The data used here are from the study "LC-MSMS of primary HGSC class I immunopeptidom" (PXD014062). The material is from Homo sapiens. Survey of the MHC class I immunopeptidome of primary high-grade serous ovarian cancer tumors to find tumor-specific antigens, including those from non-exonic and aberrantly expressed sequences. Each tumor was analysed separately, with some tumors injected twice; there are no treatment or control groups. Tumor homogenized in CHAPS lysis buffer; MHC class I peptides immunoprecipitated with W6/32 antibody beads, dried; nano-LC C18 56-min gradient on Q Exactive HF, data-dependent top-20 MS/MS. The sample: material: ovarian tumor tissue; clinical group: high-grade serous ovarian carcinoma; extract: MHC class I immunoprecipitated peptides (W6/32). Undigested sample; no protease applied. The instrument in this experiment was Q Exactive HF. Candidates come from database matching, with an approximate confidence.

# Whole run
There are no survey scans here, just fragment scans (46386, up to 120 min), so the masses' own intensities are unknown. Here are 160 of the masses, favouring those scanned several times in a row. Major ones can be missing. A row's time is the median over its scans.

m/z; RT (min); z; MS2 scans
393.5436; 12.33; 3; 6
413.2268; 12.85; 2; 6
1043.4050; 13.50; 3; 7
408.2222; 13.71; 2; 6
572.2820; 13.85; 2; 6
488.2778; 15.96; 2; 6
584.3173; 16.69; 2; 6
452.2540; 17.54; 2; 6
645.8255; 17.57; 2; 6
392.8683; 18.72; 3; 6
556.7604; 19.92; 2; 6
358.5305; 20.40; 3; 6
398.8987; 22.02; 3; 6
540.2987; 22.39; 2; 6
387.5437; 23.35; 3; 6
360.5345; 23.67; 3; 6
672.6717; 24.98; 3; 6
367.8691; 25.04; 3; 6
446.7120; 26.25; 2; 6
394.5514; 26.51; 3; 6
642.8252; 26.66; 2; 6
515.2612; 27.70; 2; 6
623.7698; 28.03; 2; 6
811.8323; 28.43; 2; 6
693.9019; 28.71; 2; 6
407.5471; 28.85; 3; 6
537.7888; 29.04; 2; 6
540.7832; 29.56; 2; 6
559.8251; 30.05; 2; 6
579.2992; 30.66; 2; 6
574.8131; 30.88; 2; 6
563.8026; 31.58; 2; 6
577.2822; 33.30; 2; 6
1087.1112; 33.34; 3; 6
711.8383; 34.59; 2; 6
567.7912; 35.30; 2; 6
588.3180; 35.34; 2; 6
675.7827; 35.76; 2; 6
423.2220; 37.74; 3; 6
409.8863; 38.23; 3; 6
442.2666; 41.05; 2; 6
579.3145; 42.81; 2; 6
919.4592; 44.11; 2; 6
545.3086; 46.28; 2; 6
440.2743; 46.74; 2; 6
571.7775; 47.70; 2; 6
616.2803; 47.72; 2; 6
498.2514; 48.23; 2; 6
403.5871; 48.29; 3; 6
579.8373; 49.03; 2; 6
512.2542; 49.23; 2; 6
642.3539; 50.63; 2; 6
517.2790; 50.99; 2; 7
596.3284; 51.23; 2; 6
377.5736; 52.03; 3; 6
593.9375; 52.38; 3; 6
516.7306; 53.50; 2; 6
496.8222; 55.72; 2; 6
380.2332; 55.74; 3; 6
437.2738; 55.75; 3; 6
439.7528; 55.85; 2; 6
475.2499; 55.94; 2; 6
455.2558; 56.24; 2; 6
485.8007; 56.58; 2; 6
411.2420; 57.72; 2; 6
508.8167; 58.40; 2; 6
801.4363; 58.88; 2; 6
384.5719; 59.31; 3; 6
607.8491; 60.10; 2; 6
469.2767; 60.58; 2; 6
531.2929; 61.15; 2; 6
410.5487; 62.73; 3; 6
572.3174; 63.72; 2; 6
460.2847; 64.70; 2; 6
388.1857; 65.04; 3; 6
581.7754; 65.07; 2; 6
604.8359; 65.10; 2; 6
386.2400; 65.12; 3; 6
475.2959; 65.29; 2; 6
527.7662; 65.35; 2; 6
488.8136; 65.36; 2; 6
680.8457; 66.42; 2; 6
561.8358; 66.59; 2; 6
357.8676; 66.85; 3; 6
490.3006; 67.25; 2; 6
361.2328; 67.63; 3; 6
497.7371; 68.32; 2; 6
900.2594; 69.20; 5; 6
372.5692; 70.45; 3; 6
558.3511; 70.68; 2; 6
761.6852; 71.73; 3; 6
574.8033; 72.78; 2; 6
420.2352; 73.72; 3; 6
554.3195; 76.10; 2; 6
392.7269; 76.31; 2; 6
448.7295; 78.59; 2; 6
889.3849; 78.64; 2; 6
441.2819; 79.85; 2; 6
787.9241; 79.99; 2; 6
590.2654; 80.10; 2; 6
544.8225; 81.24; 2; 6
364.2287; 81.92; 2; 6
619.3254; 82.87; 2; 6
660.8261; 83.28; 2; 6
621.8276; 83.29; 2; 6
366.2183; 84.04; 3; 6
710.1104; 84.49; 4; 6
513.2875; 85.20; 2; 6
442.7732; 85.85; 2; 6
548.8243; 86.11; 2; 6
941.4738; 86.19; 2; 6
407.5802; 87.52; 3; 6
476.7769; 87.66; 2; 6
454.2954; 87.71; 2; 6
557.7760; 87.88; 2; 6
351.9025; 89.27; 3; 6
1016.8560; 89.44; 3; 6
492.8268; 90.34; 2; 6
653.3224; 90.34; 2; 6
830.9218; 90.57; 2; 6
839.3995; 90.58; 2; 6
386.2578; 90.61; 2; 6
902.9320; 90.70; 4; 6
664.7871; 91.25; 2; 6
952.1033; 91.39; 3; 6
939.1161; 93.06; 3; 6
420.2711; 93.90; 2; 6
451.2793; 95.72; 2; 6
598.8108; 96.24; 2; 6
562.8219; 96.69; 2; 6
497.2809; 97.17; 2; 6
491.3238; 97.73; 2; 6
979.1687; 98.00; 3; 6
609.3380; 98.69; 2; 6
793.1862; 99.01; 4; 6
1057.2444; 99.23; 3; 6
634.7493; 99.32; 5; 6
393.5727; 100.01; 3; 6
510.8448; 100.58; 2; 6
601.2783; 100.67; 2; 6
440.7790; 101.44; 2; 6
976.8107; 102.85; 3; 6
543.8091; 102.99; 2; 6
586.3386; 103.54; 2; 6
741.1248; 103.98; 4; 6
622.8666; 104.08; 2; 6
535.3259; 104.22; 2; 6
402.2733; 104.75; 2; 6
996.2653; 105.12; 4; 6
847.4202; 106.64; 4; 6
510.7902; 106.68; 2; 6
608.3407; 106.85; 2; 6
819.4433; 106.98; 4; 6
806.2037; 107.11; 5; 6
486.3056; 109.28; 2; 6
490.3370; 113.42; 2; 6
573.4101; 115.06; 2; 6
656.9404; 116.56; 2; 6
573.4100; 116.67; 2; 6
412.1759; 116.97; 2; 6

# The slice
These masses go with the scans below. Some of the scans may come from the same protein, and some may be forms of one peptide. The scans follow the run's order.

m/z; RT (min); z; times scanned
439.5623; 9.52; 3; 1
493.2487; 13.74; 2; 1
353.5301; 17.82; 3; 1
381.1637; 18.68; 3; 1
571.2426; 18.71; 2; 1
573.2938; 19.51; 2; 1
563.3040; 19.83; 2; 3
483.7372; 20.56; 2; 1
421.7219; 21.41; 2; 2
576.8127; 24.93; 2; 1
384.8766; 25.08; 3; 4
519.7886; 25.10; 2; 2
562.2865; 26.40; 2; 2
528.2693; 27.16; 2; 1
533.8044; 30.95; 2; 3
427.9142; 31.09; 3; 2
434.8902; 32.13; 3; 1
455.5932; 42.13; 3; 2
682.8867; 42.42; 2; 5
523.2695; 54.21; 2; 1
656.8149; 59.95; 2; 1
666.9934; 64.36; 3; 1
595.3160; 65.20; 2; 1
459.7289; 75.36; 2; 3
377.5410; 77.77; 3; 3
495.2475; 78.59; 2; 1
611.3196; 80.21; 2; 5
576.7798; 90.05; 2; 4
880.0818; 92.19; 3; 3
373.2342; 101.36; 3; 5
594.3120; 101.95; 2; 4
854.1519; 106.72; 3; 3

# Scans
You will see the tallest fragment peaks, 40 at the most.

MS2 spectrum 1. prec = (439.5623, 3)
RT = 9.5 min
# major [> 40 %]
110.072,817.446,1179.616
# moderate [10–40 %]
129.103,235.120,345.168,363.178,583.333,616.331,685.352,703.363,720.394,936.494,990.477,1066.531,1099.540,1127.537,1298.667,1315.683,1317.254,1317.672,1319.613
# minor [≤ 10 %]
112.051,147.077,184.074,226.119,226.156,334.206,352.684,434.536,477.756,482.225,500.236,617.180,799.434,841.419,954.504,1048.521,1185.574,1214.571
First choice: HPQHPHGRTHL
Confidence: 0.99
From: Class E basic helix-loop-helix protein 41 (BHLHE41, Q9C0J9)
Assignments: [(110.072, "immonium H"), (226.119, "internal-PQ"), (235.120, "b2+"), (345.168, "b3-H2O+"), (363.178, "b3+"), (477.756, "y8++"), (482.225, "b4-H2O+"), (500.236, "b4+"), (583.333, "y5+"), (703.363, "y6-NH3+"), (720.394, "y6+"), (799.434, "y7-H2O+"), (817.446, "y7+"), (936.494, "y8-H2O+"), (954.504, "y8+"), (1048.521, "b9+"), (1179.616, "y10+"), (1185.574, "b10+")]

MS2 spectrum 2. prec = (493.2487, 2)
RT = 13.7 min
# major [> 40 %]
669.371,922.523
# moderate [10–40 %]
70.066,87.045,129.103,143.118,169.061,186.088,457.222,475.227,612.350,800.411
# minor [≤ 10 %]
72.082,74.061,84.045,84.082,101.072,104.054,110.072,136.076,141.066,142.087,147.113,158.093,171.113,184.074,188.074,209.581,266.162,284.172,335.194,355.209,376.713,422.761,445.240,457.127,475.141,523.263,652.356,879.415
First choice: ANMGGTVAHK
Confidence: 0.99
From: Splicing factor 45 (RBM17, Q96I25)
Assignments: [(72.082, "immonium V"), (74.061, "immonium T"), (84.082, "immonium K-NH3"), (104.054, "immonium M"), (110.072, "immonium H"), (129.103, "y1-H2O+"), (147.113, "y1+"), (158.093, "a2+"), (169.061, "b2-NH3+"), (186.088, "b2+"), (266.162, "y2-H2O+"), (284.172, "y2+"), (355.209, "y3+"), (612.350, "y6+"), (669.371, "y7+"), (800.411, "y8+")]

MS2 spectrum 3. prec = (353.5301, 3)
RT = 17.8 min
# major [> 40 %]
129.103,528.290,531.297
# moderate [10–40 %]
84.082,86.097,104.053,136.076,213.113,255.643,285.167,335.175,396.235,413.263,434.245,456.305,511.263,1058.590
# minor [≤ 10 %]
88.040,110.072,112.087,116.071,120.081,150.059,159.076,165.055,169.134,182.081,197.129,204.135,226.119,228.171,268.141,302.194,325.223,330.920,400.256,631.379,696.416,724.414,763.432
First choice: RQKDPVKGM
Confidence: 0.99
From: Phosphatidylinositol transfer protein alpha isoform (PITPNA, Q00169)
Assignments: [(84.082, "immonium K-NH3"), (88.040, "immonium D"), (104.053, "immonium M"), (112.087, "immonium R-NH3"), (150.059, "y1+"), (169.134, "internal-PV-CO"), (197.129, "internal-PV"), (228.171, "internal-VK"), (255.643, "b4-H2O++"), (268.141, "b2-NH3+"), (285.167, "b2+"), (325.223, "internal-PVK"), (335.175, "y3+"), (396.235, "b3-NH3+"), (413.263, "b3+"), (434.245, "y4+"), (511.263, "b4-NH3+"), (528.290, "b4+"), (531.297, "y5+"), (696.416, "a6+"), (724.414, "b6+")]

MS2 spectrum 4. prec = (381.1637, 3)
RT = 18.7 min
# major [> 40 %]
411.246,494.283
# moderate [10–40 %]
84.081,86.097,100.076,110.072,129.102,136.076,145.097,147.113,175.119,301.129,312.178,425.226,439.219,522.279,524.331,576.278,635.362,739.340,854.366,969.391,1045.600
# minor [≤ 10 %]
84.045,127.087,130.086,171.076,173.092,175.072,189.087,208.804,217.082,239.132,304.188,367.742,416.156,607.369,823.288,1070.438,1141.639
First choice: ATDDYHYEK
Confidence: 0.99
From: Splicing factor C9orf78 (C9orf78, Q9NZ63)
Assignments: [(84.045, "immonium E-H2O"), (84.081, "immonium K-NH3"), (110.072, "immonium H"), (129.102, "y1-H2O+"), (130.086, "y1-NH3+"), (136.076, "immonium Y"), (145.097, "a2+"), (147.113, "y1+"), (173.092, "b2+"), (416.156, "internal-DYH"), (439.219, "y3+"), (576.278, "y4+"), (739.340, "y5+"), (854.366, "y6+"), (969.391, "y7+"), (1070.438, "y8+")]

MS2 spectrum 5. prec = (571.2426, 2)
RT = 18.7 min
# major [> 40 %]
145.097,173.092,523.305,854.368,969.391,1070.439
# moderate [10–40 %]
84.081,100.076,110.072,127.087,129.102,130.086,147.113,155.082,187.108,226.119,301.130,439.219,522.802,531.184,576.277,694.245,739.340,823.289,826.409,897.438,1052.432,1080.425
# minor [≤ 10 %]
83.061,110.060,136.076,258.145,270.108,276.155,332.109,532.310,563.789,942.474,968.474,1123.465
The same neutral mass as scan 4, at another charge and at about the same time. Recurring here: scan 4's b2+, y1+, y3+, y4+, y5+, y6+, y7+ and y8+.
First choice: ATDDYHYEK
Confidence: 0.99
From: Splicing factor C9orf78 (C9orf78, Q9NZ63)
Assignments: [(84.081, "immonium K-NH3"), (110.072, "immonium H"), (129.102, "y1-H2O+"), (130.086, "y1-NH3+"), (136.076, "immonium Y"), (145.097, "a2+"), (147.113, "y1+"), (155.082, "b2-H2O+"), (173.092, "b2+"), (258.145, "y2-H2O+"), (270.108, "b3-H2O+"), (276.155, "y2+"), (301.130, "internal-YH"), (332.109, "internal-TDD"), (439.219, "y3+"), (531.184, "internal-DDYH"), (576.277, "y4+"), (739.340, "y5+"), (854.368, "y6+"), (969.391, "y7+"), (1052.432, "y8-H2O+"), (1070.439, "y8+")]

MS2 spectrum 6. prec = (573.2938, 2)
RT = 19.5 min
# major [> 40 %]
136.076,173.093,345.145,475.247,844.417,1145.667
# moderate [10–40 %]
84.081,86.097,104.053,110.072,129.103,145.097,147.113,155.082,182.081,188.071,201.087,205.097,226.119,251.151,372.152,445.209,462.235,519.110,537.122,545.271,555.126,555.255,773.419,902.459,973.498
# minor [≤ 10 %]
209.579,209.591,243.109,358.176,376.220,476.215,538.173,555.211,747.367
First choice: ATAESNPVTQK
Confidence: 0.99
From: Zinc finger ZZ-type and EF-hand domain-containing protein 1 (ZZEF1, O43149)
Assignments: [(84.081, "immonium K-NH3"), (129.103, "y1-H2O+"), (145.097, "a2+"), (147.113, "y1+"), (155.082, "b2-H2O+"), (173.093, "b2+"), (226.119, "b3-H2O+"), (376.220, "y3+"), (773.419, "y7+"), (902.459, "y8+"), (973.498, "y9+")]

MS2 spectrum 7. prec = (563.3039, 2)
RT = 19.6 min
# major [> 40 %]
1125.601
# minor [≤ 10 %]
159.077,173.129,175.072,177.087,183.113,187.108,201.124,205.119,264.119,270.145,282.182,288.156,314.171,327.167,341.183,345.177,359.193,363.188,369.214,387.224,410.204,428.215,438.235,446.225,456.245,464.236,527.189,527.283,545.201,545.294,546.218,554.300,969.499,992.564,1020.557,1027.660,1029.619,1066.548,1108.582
First choice: RPEEGRPVVS
Confidence: 0.90
From: Microtubule-associated protein 4 (MAP4, P27816)
Assignments: [(187.108, "y2-H2O+"), (205.119, "y2+"), (363.188, "b6++"), (428.215, "y8-NH3++"), (554.300, "parent-H2O++"), (969.499, "y9+"), (992.564, "a9+"), (1020.557, "b9+"), (1125.601, "parent+")]

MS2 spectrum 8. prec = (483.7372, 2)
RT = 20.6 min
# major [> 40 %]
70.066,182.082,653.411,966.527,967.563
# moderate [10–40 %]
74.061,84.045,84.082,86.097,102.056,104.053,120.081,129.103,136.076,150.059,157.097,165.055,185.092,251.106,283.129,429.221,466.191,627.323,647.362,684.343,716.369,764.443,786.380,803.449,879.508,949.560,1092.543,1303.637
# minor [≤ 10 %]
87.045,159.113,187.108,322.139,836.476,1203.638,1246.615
First choice: RTGNPTGTY
Confidence: 0.90
Assignments: [(70.066, "immonium P"), (74.061, "immonium T"), (136.076, "immonium Y"), (182.082, "y1+"), (283.129, "y2+"), (322.139, "y3-H2O+"), (429.221, "b4+"), (627.323, "b6+"), (684.343, "b7+")]

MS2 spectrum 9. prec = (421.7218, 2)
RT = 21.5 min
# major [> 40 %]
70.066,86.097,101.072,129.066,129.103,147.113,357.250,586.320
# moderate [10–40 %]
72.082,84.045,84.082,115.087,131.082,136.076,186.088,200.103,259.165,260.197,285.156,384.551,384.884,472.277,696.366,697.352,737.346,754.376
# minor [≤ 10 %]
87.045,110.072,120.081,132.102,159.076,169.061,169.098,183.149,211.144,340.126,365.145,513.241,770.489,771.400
First choice: AGQNDPLK
Confidence: 0.99
From: Microtubule-associated protein 4 (MAP4, P27816)
Assignments: [(70.066, "immonium P"), (84.045, "immonium Q-NH3"), (84.082, "immonium K-NH3"), (86.097, "immonium L/I"), (101.072, "a2+"), (129.066, "b2+"), (129.103, "y1-H2O+"), (147.113, "y1+"), (183.149, "internal-PL-CO"), (186.088, "internal-GQ"), (211.144, "internal-PL"), (260.197, "y2+"), (357.250, "y3+"), (472.277, "y4+"), (586.320, "y5+"), (696.366, "y6-H2O+"), (697.352, "y6-NH3+"), (754.376, "y7-NH3+"), (771.400, "y7+")]

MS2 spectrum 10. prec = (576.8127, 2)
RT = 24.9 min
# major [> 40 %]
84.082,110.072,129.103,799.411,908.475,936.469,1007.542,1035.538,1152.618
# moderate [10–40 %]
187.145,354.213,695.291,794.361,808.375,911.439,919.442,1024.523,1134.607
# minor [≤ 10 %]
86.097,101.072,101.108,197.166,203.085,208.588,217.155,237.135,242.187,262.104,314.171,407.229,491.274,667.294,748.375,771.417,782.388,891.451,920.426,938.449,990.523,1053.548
First choice: KLYEQHHVV
Confidence: 0.99
From: Delta(24)-sterol reductase (DHCR24, Q15392)
Assignments: [(84.082, "immonium K-NH3"), (86.097, "immonium L/I"), (101.072, "immonium Q"), (101.108, "a1+"), (110.072, "immonium H"), (217.155, "y2+"), (237.135, "internal-HV"), (242.187, "b2+"), (354.213, "y3+"), (491.274, "y4+"), (748.375, "y6+"), (771.417, "a6+"), (782.388, "b6-NH3+"), (799.411, "b6+"), (908.475, "a7+"), (911.439, "y7+"), (919.442, "b7-NH3+"), (936.469, "b7+"), (1007.542, "a8+"), (1024.523, "y8+"), (1035.538, "b8+"), (1152.618, "parent+")]

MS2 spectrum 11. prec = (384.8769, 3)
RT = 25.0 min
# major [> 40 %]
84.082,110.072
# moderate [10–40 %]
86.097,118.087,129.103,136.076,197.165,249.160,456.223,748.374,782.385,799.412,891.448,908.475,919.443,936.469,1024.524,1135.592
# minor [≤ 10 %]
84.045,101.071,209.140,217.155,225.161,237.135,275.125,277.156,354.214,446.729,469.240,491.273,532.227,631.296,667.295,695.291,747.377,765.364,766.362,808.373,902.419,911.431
The same neutral mass as scan 10, in a different charge state and at about the same time. Shared peaks include that scan's b6+, b7+, y2+, y3+, y4+, y6+, y7+ and y8+.
First choice: KLYEQHHVV
Confidence: 0.99
From: Delta(24)-sterol reductase (DHCR24, Q15392)
Assignments: [(84.045, "immonium E-H2O"), (84.082, "immonium K-NH3"), (86.097, "immonium L/I"), (101.071, "immonium Q"), (110.072, "immonium H"), (118.087, "y1+"), (136.076, "immonium Y"), (209.140, "internal-HV-CO"), (217.155, "y2+"), (225.161, "b2-NH3+"), (237.135, "internal-HV"), (249.160, "internal-LY-CO"), (275.125, "internal-HH"), (277.156, "internal-LY"), (354.214, "y3+"), (456.223, "y7++"), (491.273, "y4+"), (532.227, "internal-EQHH"), (748.374, "y6+"), (782.385, "b6-NH3+"), (799.412, "b6+"), (908.475, "a7+"), (911.431, "y7+"), (919.443, "b7-NH3+"), (936.469, "b7+"), (1024.524, "y8+")]

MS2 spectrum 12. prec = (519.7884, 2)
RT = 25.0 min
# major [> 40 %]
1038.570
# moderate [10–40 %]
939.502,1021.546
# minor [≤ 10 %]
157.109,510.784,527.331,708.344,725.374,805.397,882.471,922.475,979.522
First choice: RPEEGRPVV
Confidence: 0.90
From: Microtubule-associated protein 4 (MAP4, P27816)
Assignments: [(510.784, "parent-H2O++"), (527.331, "y5+"), (708.344, "b6-NH3+"), (725.374, "b6+"), (805.397, "b7-NH3+"), (882.471, "y8+"), (1038.570, "parent+")]

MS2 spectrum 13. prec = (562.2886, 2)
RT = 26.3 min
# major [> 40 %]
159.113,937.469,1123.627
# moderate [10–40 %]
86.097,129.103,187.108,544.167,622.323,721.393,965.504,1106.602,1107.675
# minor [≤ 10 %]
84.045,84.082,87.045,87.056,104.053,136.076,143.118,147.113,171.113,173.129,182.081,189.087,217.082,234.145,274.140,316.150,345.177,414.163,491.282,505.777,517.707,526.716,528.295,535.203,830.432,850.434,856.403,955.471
First choice: SVSEVMKESK
Confidence: 0.99
From: MICOS complex subunit MIC60 (IMMT, Q16891)
Assignments: [(84.045, "immonium E-H2O"), (84.082, "immonium K-NH3"), (104.053, "immonium M"), (129.103, "y1-H2O+"), (147.113, "y1+"), (159.113, "a2+"), (187.108, "b2+"), (189.087, "internal-SE-CO"), (217.082, "internal-SE"), (234.145, "y2+"), (274.140, "b3+"), (316.150, "internal-VSE"), (345.177, "y3-H2O+"), (491.282, "y4+"), (622.323, "y5+"), (721.393, "y6+"), (850.434, "y7+"), (937.469, "y8+")]

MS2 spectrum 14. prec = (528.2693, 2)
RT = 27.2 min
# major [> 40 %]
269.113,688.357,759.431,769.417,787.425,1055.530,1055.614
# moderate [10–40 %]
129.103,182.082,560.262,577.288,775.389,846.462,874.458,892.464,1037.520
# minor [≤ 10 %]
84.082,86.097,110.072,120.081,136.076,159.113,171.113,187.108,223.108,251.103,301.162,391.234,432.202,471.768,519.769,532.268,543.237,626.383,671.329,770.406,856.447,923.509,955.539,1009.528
First choice: SGRMQKVSY
Confidence: 0.99
From: Signal peptide peptidase-like 3 (SPPL3, Q8TCT6)
Assignments: [(84.082, "immonium K-NH3"), (136.076, "immonium Y"), (159.113, "internal-VS-CO"), (182.082, "y1+"), (187.108, "internal-VS"), (251.103, "y2-H2O+"), (269.113, "y2+"), (301.162, "b3+"), (432.202, "b4+"), (532.268, "a5+"), (543.237, "b5-NH3+"), (560.262, "b5+"), (671.329, "b6-NH3+"), (688.357, "b6+"), (759.431, "a7+"), (769.417, "b7-H2O+"), (770.406, "b7-NH3+"), (787.425, "b7+"), (846.462, "a8+"), (856.447, "b8-H2O+"), (874.458, "b8+"), (1055.530, "parent+")]

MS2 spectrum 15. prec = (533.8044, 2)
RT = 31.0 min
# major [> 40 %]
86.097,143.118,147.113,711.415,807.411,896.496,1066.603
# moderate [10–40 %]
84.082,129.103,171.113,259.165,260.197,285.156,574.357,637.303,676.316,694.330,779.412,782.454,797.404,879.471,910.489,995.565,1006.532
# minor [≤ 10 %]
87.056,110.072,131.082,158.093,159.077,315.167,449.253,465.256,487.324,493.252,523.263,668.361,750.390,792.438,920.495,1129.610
First choice: AVNAHSNILK
Confidence: 0.99
From: MICOS complex subunit MIC60 (IMMT, Q16891)
Assignments: [(84.082, "immonium K-NH3"), (86.097, "immonium L/I"), (87.056, "immonium N"), (110.072, "immonium H"), (129.103, "y1-H2O+"), (143.118, "a2+"), (147.113, "y1+"), (171.113, "b2+"), (260.197, "y2+"), (285.156, "b3+"), (315.167, "internal-SNI"), (465.256, "a5+"), (487.324, "y4+"), (493.252, "b5+"), (574.357, "y5+"), (676.316, "b7-H2O+"), (694.330, "b7+"), (711.415, "y6+"), (779.412, "a8+"), (782.454, "y7+"), (807.411, "b8+"), (879.471, "y8-NH3+"), (896.496, "y8+"), (920.495, "b9+"), (995.565, "y9+"), (1066.603, "parent+")]

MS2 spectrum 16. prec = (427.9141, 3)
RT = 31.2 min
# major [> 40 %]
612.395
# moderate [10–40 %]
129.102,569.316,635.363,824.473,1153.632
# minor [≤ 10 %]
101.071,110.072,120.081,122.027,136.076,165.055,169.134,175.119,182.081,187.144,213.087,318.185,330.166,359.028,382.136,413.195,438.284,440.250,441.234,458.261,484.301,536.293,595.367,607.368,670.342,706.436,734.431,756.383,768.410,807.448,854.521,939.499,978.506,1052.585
First choice: KTLDPDPAIRR
Confidence: 0.99
From: Exportin-2 (CSE1L, P55060)
Assignments: [(175.119, "y1+"), (213.087, "internal-DP"), (330.166, "internal-TLD"), (438.284, "internal-PAIR"), (440.250, "b4-H2O+"), (441.234, "b4-NH3+"), (458.261, "b4+"), (595.367, "y5-NH3+"), (612.395, "y5+"), (670.342, "b6+"), (807.448, "y7-NH3+"), (824.473, "y7+"), (939.499, "y8+"), (1052.585, "y9+"), (1153.632, "y10+")]

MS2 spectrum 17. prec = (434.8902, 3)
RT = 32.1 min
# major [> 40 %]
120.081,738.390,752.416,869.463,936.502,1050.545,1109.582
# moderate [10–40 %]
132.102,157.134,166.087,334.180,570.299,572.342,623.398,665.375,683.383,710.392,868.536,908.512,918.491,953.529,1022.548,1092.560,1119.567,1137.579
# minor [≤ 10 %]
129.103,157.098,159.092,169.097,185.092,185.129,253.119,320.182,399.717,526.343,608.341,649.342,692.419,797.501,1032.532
First choice: RPRSPTGPSNSF
Confidence: 0.90
From: Splicing factor 45 (RBM17, Q96I25)
Assignments: [(120.081, "immonium F"), (166.087, "y1+"), (253.119, "y2+"), (752.416, "b7+"), (908.512, "a9+"), (918.491, "b9-H2O+"), (936.502, "b9+"), (1022.548, "a10+"), (1032.532, "b10-H2O+"), (1050.545, "b10+"), (1109.582, "a11+"), (1119.567, "b11-H2O+"), (1137.579, "b11+")]

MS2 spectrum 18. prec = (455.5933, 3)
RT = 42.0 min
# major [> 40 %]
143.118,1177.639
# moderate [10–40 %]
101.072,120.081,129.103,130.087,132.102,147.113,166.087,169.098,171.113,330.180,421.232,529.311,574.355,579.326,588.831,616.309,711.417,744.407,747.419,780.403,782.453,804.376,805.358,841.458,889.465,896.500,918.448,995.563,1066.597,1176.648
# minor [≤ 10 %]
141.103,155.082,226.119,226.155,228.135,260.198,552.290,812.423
Against scan 15, the neutral mass is about 298.16 Da heavier. Shared peaks include that scan's b2+, y1+, y2+, y5+, y6+, y7+, y8+ and y9+.
First choice: AVQAVNAHSNILK
Confidence: 0.99
From: MICOS complex subunit MIC60 (IMMT, Q16891)
Assignments: [(101.072, "immonium Q"), (129.103, "y1-H2O+"), (130.087, "y1-NH3+"), (143.118, "a2+"), (147.113, "y1+"), (171.113, "b2+"), (228.135, "internal-VQ"), (260.198, "y2+"), (574.355, "y5+"), (588.831, "y11-H2O++"), (711.417, "y6+"), (782.453, "y7+"), (896.500, "y8+"), (995.563, "y9+"), (1066.597, "y10+"), (1176.648, "y11-H2O+"), (1177.639, "y11-NH3+")]

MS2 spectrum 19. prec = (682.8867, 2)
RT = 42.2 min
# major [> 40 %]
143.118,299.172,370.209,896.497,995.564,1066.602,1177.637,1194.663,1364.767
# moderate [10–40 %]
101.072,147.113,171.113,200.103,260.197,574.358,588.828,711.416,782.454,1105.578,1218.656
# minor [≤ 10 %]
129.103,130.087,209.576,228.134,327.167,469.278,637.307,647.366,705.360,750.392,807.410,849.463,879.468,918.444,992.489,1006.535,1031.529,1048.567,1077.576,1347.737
Same neutral mass as scan 18, in a different charge state and at about the same time. Recurring here: scan 18's y1+, y2+, y5+, y6+, y7+, y8+, y9+ and y10+.
First choice: AVQAVNAHSNILK
Confidence: 0.99
From: MICOS complex subunit MIC60 (IMMT, Q16891)
Assignments: [(101.072, "immonium Q"), (129.103, "y1-H2O+"), (130.087, "y1-NH3+"), (143.118, "a2+"), (147.113, "y1+"), (171.113, "b2+"), (200.103, "internal-QA"), (228.134, "internal-VQ"), (260.197, "y2+"), (299.172, "b3+"), (370.209, "b4+"), (469.278, "b5+"), (574.358, "y5+"), (588.828, "y11-H2O++"), (647.366, "y12++"), (711.416, "y6+"), (782.454, "y7+"), (879.468, "y8-NH3+"), (896.497, "y8+"), (992.489, "b10+"), (995.564, "y9+"), (1066.602, "y10+"), (1077.576, "a11+"), (1105.578, "b11+"), (1177.637, "y11-NH3+"), (1194.663, "y11+"), (1218.656, "b12+"), (1364.767, "parent+")]

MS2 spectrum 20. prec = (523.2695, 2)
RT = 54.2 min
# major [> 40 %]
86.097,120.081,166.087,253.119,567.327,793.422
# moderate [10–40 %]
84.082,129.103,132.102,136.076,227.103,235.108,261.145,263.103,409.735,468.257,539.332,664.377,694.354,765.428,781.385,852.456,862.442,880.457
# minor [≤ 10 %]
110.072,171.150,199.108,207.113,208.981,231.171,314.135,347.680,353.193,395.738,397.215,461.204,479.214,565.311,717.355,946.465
First choice: VPRDVPESF
Confidence: 0.99
From: WD repeat-containing protein 75 (WDR75, Q8IWA0)
Assignments: [(120.081, "immonium F"), (166.087, "y1+"), (199.108, "internal-PE-CO"), (227.103, "internal-PE"), (235.108, "y2-H2O+"), (253.119, "y2+"), (314.135, "internal-PES"), (397.215, "b7++"), (461.204, "y4-H2O+"), (468.257, "b4+"), (479.214, "y4+"), (539.332, "a5+"), (565.311, "internal-PRDVP"), (567.327, "b5+"), (664.377, "b6+"), (694.354, "internal-PRDVPE"), (765.428, "a7+"), (793.422, "b7+"), (852.456, "a8+"), (862.442, "b8-H2O+"), (880.457, "b8+"), (946.465, "y8+")]

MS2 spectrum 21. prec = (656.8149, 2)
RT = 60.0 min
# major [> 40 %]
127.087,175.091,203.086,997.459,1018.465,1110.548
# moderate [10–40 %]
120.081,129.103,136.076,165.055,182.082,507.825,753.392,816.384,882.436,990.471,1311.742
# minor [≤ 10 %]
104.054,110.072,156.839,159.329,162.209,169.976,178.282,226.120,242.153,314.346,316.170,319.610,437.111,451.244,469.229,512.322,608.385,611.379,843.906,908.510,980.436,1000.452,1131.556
First choice: AMIDETRNSLY
Confidence: 0.99
From: MICOS complex subunit MIC60 (IMMT, Q16891)
Assignments: [(104.054, "immonium M"), (136.076, "immonium Y"), (175.091, "a2+"), (182.082, "y1+"), (203.086, "b2+"), (316.170, "b3+"), (753.392, "y6+"), (882.436, "y7+"), (980.436, "y8-NH3+"), (990.471, "a9+"), (997.459, "y8+"), (1000.452, "b9-H2O+"), (1018.465, "b9+"), (1110.548, "y9+"), (1131.556, "b10+")]

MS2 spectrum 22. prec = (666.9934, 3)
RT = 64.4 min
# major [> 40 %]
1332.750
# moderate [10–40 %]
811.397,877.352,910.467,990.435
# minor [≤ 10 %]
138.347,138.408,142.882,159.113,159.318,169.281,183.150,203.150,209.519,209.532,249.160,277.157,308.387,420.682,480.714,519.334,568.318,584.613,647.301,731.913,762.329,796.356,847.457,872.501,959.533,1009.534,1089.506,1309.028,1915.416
First choice: SNGPKPTEVVLDDDREDL
Confidence: 0.90
From: Sorting nexin-2 (SNX2, O60749)
Assignments: [(647.301, "y5+"), (762.329, "y6+"), (811.397, "b8+"), (877.352, "y7+"), (910.467, "b9+"), (990.435, "y8+"), (1009.534, "b10+"), (1089.506, "y9+")]

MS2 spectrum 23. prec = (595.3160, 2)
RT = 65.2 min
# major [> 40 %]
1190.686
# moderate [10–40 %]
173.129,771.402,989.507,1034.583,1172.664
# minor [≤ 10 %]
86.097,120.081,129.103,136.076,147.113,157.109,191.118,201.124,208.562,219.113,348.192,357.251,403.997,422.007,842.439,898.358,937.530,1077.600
Against scan 9, this peptide measures about 347.19 Da heavier. Shared peaks include that scan's y1+, y3+ and y7+.
First choice: SIFAGQNDPLK
Confidence: 0.99
From: Microtubule-associated protein 4 (MAP4, P27816)
Assignments: [(86.097, "immonium L/I"), (120.081, "immonium F"), (129.103, "y1-H2O+"), (147.113, "y1+"), (173.129, "a2+"), (201.124, "b2+"), (348.192, "b3+"), (357.251, "y3+"), (771.402, "y7+"), (842.439, "y8+"), (989.507, "y9+")]

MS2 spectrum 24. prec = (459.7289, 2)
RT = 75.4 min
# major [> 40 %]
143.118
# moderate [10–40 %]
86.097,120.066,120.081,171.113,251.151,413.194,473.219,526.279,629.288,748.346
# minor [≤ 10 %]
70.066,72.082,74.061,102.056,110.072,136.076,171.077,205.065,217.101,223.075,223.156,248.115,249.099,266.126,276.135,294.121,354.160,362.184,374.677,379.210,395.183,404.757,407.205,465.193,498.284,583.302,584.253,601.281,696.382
First choice: GLFQHICT
Confidence: 0.99
From: Delta(24)-sterol reductase (DHCR24, Q15392)
Assignments: [(74.061, "immonium T"), (86.097, "immonium L/I"), (102.056, "y1-H2O+"), (110.072, "immonium H"), (120.066, "y1+"), (120.081, "immonium F"), (143.118, "a2+"), (171.113, "b2+"), (205.065, "y2-H2O+"), (217.101, "internal-IC"), (223.075, "y2+"), (223.156, "internal-HI-CO"), (251.151, "internal-HI"), (266.126, "internal-QH"), (276.135, "internal-FQ"), (354.160, "internal-HIC"), (374.677, "y6++"), (379.210, "internal-QHI"), (413.194, "internal-FQH"), (473.219, "y4+"), (526.279, "internal-LFQH"), (583.302, "b5+"), (584.253, "y5-NH3+"), (601.281, "y5+"), (696.382, "b6+"), (748.346, "y6+")]

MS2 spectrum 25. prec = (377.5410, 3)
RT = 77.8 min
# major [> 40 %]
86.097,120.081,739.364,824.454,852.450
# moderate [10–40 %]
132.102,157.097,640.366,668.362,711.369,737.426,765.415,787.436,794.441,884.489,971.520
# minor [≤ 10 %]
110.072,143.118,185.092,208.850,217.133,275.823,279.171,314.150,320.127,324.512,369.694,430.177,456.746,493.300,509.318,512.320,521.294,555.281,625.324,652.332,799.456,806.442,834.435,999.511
First choice: SPFHRNLFL
Confidence: 0.99
From: Cytoplasmic dynein 2 intermediate chain 2 (DYNC2I2, Q96EX3)
Assignments: [(86.097, "immonium L/I"), (110.072, "immonium H"), (120.081, "immonium F"), (132.102, "y1+"), (157.097, "a2+"), (185.092, "b2+"), (279.171, "y2+"), (314.150, "b3-H2O+"), (521.294, "internal-HRNL"), (555.281, "internal-FHRN"), (625.324, "b5+"), (652.332, "internal-PFHRN"), (711.369, "a6+"), (739.364, "b6+"), (765.415, "internal-PFHRNL"), (799.456, "y6+"), (824.454, "a7+"), (834.435, "b7-H2O+"), (852.450, "b7+"), (971.520, "a8+"), (999.511, "b8+")]

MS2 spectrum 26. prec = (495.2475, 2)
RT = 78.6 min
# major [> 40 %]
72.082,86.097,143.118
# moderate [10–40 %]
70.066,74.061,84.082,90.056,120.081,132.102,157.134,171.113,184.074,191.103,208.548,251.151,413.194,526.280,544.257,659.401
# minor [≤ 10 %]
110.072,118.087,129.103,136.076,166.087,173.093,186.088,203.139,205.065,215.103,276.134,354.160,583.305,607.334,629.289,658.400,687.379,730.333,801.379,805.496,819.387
Against scan 24, the neutral mass is about 71.04 Da heavier. The peaks in common include scan 24's b2+ and b5+. Moved by the same mass: that scan's y1+ to 191.103 (y2+ here), y4+ to 544.257 (y5+ here), y6+ to 819.387 (y7+ here).
First choice: GLFQHICTA
Confidence: 0.99
From: Delta(24)-sterol reductase (DHCR24, Q15392)
Assignments: [(74.061, "immonium T"), (86.097, "immonium L/I"), (90.056, "y1+"), (110.072, "immonium H"), (120.081, "immonium F"), (143.118, "a2+"), (171.113, "b2+"), (173.093, "y2-H2O+"), (191.103, "y2+"), (205.065, "internal-CT"), (251.151, "internal-HI"), (276.134, "internal-FQ"), (354.160, "internal-HIC"), (413.194, "internal-FQH"), (526.280, "internal-LFQH"), (544.257, "y5+"), (583.305, "b5+"), (801.379, "y7-H2O+"), (819.387, "y7+")]

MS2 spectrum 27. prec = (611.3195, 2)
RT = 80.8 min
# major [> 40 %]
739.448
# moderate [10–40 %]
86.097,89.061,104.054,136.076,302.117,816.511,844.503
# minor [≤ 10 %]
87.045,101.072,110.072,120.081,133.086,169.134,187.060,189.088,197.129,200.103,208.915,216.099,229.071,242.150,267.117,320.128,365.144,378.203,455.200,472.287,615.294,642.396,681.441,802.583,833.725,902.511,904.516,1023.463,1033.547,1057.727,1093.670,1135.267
First choice: STMYPGLPSRL
Confidence: 0.99
From: Actin-related protein 2 (ACTR2, P61160)
Assignments: [(86.097, "immonium L/I"), (104.054, "immonium M"), (136.076, "immonium Y"), (189.088, "b2+"), (302.117, "b3-H2O+"), (320.128, "b3+"), (472.287, "y4+"), (642.396, "y6+"), (739.448, "y7+"), (902.511, "y8+"), (1033.547, "y9+")]

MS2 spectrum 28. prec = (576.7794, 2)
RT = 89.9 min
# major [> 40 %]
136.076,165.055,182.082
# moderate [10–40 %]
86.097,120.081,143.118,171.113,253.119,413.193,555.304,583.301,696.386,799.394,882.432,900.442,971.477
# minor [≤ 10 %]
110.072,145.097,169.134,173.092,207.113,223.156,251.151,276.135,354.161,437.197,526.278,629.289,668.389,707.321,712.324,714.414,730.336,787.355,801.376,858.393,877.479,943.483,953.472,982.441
Compared with scan 26, this peptide measures about 163.06 Da heavier. Recurring here: scan 26's b2+ and b5+. Moved by the same mass: that scan's y1+ to 253.119 (y2+ here), y5+ to 707.321 (y6+ here), y7+ to 982.441 (y8+ here).
First choice: GLFQHICTAY
Confidence: 0.99
From: Delta(24)-sterol reductase (DHCR24, Q15392)
Assignments: [(86.097, "immonium L/I"), (110.072, "immonium H"), (120.081, "immonium F"), (136.076, "immonium Y"), (143.118, "a2+"), (145.097, "internal-TA-CO"), (171.113, "b2+"), (173.092, "internal-TA"), (182.082, "y1+"), (223.156, "internal-HI-CO"), (251.151, "internal-HI"), (253.119, "y2+"), (276.135, "internal-FQ"), (354.161, "internal-HIC"), (413.193, "internal-FQH"), (526.278, "internal-LFQH"), (555.304, "a5+"), (583.301, "b5+"), (668.389, "a6+"), (696.386, "b6+"), (707.321, "y6+"), (799.394, "b7+"), (882.432, "b8-H2O+"), (900.442, "b8+"), (943.483, "a9+"), (953.472, "b9-H2O+"), (971.477, "b9+"), (982.441, "y8+")]

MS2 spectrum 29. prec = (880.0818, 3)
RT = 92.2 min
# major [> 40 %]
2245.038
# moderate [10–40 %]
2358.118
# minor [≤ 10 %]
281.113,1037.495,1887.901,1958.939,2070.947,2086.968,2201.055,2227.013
First choice: SAPVIFDRSREEIEEEANGDIFD
Confidence: 0.60
Alternative assignments: another sequence or form (confidence 0.40)
From: Sorting nexin-2 (SNX2, O60749), if the peptide is right
Assignments: [(281.113, "y2+"), (1887.901, "b16+"), (1958.939, "b17+"), (2227.013, "b20-H2O+"), (2245.038, "b20+"), (2358.118, "b21+")]

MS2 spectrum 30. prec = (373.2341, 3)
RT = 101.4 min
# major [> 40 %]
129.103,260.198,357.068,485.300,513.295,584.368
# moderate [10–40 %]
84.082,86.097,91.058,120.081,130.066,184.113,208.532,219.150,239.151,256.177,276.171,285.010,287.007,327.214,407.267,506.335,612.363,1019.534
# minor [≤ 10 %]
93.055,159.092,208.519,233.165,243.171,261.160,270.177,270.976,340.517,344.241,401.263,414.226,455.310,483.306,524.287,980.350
First choice: VRAWVVFKL
Confidence: 0.99
From: Delta(24)-sterol reductase (DHCR24, Q15392)
Assignments: [(84.082, "immonium K-NH3"), (86.097, "immonium L/I"), (120.081, "immonium F"), (159.092, "immonium W"), (239.151, "b2-NH3+"), (243.171, "y2-NH3+"), (256.177, "b2+"), (260.198, "y2+"), (327.214, "b3+"), (407.267, "y3+"), (414.226, "internal-RAW"), (485.300, "a4+"), (506.335, "y4+"), (513.295, "b4+"), (584.368, "a5+"), (612.363, "b5+")]

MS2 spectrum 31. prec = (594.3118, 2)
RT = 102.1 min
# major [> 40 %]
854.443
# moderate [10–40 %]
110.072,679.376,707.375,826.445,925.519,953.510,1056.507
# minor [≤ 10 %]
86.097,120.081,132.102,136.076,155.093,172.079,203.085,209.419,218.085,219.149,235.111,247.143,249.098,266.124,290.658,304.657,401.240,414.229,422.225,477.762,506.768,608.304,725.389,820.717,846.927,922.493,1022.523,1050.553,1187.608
First choice: HQRWVFVCL
Confidence: 0.99
From: Delta(24)-sterol reductase (DHCR24, Q15392)
Assignments: [(86.097, "immonium L/I"), (110.072, "immonium H"), (120.081, "immonium F"), (132.102, "y1+"), (203.085, "internal-VC"), (219.149, "internal-VF-CO"), (235.111, "y2+"), (247.143, "internal-VF"), (249.098, "b2-NH3+"), (266.124, "b2+"), (304.657, "b4++"), (422.225, "b3+"), (608.304, "b4+"), (679.376, "a5+"), (707.375, "b5+"), (826.445, "a6+"), (854.443, "b6+"), (922.493, "y7+"), (925.519, "a7+"), (953.510, "b7+"), (1050.553, "y8+"), (1056.507, "b8+"), (1187.608, "parent+")]

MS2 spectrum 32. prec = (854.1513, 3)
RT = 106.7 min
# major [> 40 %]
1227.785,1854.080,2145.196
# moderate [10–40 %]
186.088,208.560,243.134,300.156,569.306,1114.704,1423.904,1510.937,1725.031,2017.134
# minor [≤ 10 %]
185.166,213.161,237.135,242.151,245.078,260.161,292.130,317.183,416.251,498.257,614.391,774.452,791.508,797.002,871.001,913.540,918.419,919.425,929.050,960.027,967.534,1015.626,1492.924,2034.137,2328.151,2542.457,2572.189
First choice: VLLKEYRVILPVSVDEYQVGQL
Confidence: 0.99
From: Phosphatidylinositol transfer protein alpha isoform (PITPNA, Q00169)
Assignments: [(185.166, "a2+"), (186.088, "internal-GQ"), (213.161, "b2+"), (242.151, "y2-H2O+"), (243.134, "y2-NH3+"), (245.078, "internal-DE"), (260.161, "y2+"), (292.130, "internal-YQ"), (300.156, "y3-NH3+"), (317.183, "y3+"), (416.251, "y4+"), (498.257, "internal-PVSVD"), (614.391, "b10++"), (1114.704, "b9+"), (1227.785, "b10+"), (1423.904, "b12+"), (1492.924, "b13-H2O+"), (1510.937, "b13+"), (1725.031, "b15+"), (1854.080, "b16+"), (2017.134, "b17+"), (2145.196, "b18+")]

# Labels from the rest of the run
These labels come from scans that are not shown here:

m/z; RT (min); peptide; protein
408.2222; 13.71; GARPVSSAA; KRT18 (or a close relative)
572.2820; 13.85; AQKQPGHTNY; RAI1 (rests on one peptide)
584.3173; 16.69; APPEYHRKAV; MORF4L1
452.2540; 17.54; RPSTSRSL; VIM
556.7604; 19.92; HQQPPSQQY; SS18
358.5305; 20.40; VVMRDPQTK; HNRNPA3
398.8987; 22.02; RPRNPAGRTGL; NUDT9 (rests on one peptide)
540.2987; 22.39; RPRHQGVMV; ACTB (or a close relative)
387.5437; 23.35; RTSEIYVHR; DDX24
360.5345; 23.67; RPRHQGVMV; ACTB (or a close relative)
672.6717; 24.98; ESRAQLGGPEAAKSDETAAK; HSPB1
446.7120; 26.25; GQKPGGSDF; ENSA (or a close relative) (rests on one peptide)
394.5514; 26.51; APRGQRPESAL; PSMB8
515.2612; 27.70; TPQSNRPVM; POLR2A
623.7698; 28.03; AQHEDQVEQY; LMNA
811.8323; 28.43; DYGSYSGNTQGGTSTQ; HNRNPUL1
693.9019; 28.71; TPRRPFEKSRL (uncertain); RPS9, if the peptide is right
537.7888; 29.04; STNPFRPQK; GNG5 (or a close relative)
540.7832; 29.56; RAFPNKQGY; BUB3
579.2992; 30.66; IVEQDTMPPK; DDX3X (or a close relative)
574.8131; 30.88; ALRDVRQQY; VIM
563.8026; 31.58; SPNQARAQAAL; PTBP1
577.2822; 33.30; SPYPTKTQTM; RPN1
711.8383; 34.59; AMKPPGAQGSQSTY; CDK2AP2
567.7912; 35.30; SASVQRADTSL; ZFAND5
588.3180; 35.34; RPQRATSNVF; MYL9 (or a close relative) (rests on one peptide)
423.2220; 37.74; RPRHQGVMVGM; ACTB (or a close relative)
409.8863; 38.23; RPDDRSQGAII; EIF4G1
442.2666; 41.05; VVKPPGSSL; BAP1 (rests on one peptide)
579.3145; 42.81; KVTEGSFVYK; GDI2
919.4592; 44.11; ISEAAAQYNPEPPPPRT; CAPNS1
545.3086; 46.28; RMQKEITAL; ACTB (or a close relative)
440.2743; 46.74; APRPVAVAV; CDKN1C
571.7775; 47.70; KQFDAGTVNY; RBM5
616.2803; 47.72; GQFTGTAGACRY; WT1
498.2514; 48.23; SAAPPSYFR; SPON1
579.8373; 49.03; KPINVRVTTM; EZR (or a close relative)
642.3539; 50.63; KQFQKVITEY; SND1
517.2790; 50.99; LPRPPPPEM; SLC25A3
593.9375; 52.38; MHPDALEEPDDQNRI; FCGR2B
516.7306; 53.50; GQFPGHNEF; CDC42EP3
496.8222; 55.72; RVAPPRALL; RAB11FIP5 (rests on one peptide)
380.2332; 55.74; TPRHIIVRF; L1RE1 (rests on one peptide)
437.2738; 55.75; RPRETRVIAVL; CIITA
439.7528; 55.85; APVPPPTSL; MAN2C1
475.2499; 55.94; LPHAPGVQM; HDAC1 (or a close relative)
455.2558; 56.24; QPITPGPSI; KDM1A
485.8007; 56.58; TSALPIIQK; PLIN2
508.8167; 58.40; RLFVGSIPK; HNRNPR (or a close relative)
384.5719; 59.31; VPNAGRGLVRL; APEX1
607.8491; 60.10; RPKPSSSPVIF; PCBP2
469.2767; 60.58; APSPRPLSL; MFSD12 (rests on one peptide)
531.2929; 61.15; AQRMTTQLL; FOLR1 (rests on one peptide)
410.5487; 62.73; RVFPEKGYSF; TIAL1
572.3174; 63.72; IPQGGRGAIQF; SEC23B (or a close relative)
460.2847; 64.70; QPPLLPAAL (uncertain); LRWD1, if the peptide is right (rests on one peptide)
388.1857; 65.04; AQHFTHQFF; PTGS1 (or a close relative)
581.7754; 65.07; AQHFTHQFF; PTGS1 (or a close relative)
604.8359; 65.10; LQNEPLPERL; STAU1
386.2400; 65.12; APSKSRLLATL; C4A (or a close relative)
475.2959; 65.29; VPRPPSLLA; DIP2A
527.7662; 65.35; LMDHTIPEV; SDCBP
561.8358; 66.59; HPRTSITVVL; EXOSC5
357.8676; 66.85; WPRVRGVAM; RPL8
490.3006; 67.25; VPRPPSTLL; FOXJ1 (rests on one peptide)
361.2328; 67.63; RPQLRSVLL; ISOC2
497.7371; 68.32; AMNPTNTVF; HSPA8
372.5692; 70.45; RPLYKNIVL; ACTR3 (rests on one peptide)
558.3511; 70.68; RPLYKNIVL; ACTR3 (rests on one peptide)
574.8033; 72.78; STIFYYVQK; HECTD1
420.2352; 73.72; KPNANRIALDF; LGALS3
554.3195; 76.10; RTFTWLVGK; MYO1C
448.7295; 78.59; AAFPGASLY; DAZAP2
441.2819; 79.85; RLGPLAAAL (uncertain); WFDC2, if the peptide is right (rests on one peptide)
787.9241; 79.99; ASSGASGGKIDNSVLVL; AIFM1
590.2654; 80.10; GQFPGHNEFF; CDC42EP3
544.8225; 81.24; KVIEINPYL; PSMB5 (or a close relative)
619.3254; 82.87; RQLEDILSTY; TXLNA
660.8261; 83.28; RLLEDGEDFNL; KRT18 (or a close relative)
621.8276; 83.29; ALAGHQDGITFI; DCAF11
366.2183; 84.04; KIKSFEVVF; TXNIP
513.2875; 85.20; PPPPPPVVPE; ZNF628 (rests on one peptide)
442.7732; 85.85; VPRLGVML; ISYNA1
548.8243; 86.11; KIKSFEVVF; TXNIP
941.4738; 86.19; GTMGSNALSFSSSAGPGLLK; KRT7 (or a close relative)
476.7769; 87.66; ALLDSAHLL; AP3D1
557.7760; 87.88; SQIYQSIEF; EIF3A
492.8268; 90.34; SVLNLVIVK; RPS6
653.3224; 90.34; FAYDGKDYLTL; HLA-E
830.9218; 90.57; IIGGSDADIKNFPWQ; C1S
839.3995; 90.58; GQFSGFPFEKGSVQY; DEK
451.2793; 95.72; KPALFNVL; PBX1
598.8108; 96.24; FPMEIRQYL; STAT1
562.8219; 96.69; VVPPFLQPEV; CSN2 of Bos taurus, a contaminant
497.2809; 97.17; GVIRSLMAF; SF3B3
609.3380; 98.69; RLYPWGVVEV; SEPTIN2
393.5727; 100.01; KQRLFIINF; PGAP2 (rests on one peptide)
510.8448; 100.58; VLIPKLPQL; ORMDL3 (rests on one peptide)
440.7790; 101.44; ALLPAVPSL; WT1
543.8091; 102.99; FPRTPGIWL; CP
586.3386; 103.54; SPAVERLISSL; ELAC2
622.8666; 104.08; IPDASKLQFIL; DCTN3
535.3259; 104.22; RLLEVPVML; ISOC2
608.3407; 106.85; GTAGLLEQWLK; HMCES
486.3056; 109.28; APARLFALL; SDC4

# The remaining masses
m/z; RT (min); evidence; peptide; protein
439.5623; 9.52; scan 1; HPQHPHGRTHL; BHLHE41
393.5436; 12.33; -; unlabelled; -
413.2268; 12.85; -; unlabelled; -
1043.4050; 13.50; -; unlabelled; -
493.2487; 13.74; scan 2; ANMGGTVAHK; RBM17
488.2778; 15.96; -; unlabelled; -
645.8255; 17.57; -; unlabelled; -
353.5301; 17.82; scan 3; RQKDPVKGM; PITPNA
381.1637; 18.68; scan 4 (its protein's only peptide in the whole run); ATDDYHYEK; C9orf78 (rests on one peptide)
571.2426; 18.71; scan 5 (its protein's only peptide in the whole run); ATDDYHYEK; C9orf78 (rests on one peptide)
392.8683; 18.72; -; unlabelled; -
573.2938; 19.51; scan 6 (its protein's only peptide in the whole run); ATAESNPVTQK; ZZEF1 (rests on one peptide)
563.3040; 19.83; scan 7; RPEEGRPVVS; MAP4
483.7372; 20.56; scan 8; RTGNPTGTY; -
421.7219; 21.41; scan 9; AGQNDPLK; MAP4
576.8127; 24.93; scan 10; KLYEQHHVV; DHCR24
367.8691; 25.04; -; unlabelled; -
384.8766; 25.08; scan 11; KLYEQHHVV; DHCR24
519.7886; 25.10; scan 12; RPEEGRPVV; MAP4
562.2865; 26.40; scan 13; SVSEVMKESK; IMMT
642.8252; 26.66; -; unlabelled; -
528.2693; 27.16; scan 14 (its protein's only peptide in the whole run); SGRMQKVSY; SPPL3 (rests on one peptide)
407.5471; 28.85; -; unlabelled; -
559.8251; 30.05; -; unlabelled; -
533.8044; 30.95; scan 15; AVNAHSNILK; IMMT
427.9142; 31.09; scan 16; KTLDPDPAIRR; CSE1L
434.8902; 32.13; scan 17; RPRSPTGPSNSF; RBM17
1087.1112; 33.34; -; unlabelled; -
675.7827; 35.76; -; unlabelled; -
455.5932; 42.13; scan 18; AVQAVNAHSNILK; IMMT
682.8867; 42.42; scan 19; AVQAVNAHSNILK; IMMT
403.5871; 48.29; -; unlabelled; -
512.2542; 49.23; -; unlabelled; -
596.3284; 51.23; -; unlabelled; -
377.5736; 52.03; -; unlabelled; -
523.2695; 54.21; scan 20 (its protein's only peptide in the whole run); VPRDVPESF; WDR75 (rests on one peptide)
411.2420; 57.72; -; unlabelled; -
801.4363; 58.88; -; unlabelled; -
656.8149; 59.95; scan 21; AMIDETRNSLY; IMMT
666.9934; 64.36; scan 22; SNGPKPTEVVLDDDREDL; SNX2
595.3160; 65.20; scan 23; SIFAGQNDPLK; MAP4
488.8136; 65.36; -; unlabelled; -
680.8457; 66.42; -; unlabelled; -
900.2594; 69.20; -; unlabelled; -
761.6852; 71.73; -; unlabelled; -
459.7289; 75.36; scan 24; GLFQHICT; DHCR24
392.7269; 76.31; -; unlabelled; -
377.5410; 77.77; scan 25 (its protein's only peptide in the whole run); SPFHRNLFL; DYNC2I2 (rests on one peptide)
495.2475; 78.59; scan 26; GLFQHICTA; DHCR24
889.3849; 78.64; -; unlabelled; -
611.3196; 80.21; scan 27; STMYPGLPSRL; ACTR2
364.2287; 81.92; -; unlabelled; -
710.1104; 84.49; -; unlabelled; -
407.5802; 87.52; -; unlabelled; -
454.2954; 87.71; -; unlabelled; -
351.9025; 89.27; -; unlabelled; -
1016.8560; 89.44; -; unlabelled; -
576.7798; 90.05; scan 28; GLFQHICTAY; DHCR24
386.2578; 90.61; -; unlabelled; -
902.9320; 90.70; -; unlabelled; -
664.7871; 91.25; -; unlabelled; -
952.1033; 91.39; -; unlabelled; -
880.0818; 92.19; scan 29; SAPVIFDRSREEIEEEANGDIFD (uncertain); SNX2, if the peptide is right
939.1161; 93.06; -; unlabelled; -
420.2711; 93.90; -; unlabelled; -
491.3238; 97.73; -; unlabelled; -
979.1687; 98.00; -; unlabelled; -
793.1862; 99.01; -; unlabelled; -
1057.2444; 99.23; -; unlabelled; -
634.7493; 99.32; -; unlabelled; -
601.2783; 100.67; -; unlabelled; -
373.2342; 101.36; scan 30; VRAWVVFKL; DHCR24
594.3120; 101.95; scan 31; HQRWVFVCL; DHCR24
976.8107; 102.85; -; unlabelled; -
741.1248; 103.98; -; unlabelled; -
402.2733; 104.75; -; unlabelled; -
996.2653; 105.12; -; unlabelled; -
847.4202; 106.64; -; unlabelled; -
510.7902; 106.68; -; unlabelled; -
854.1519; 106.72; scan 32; VLLKEYRVILPVSVDEYQVGQL; PITPNA
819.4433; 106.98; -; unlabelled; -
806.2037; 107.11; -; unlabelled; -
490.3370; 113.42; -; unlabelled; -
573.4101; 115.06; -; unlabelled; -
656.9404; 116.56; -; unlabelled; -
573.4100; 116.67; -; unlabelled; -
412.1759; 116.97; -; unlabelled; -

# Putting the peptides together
- Scans 2 and 17: 2 peptides of Splicing factor 45 (RBM17, Q96I25). These scans cover residues 219-230 and 232-241 of its 401 residues.
- Scans 3 and 32: 2 peptides of Phosphatidylinositol transfer protein alpha isoform (PITPNA, Q00169). These scans cover residues 2-23 and 258-266 of its 270 residues.
- Scans 7, 9, 12 and 23: 4 peptides of Microtubule-associated protein 4 (MAP4, P27816). These scans cover residues 163-173 and 670-679 of its 1152 residues.
- Scans 10, 11, 24, 26, 28, 30 and 31: 6 peptides of Delta(24)-sterol reductase (DHCR24, Q15392). These scans cover residues 29-37, 52-60, 181-190 and 376-384 of its 516 residues.
- Scans 13, 15, 18, 19 and 21: 4 peptides of MICOS complex subunit MIC60 (IMMT, Q16891). These scans cover residues 113-122, 245-257 and 646-656 of its 758 residues.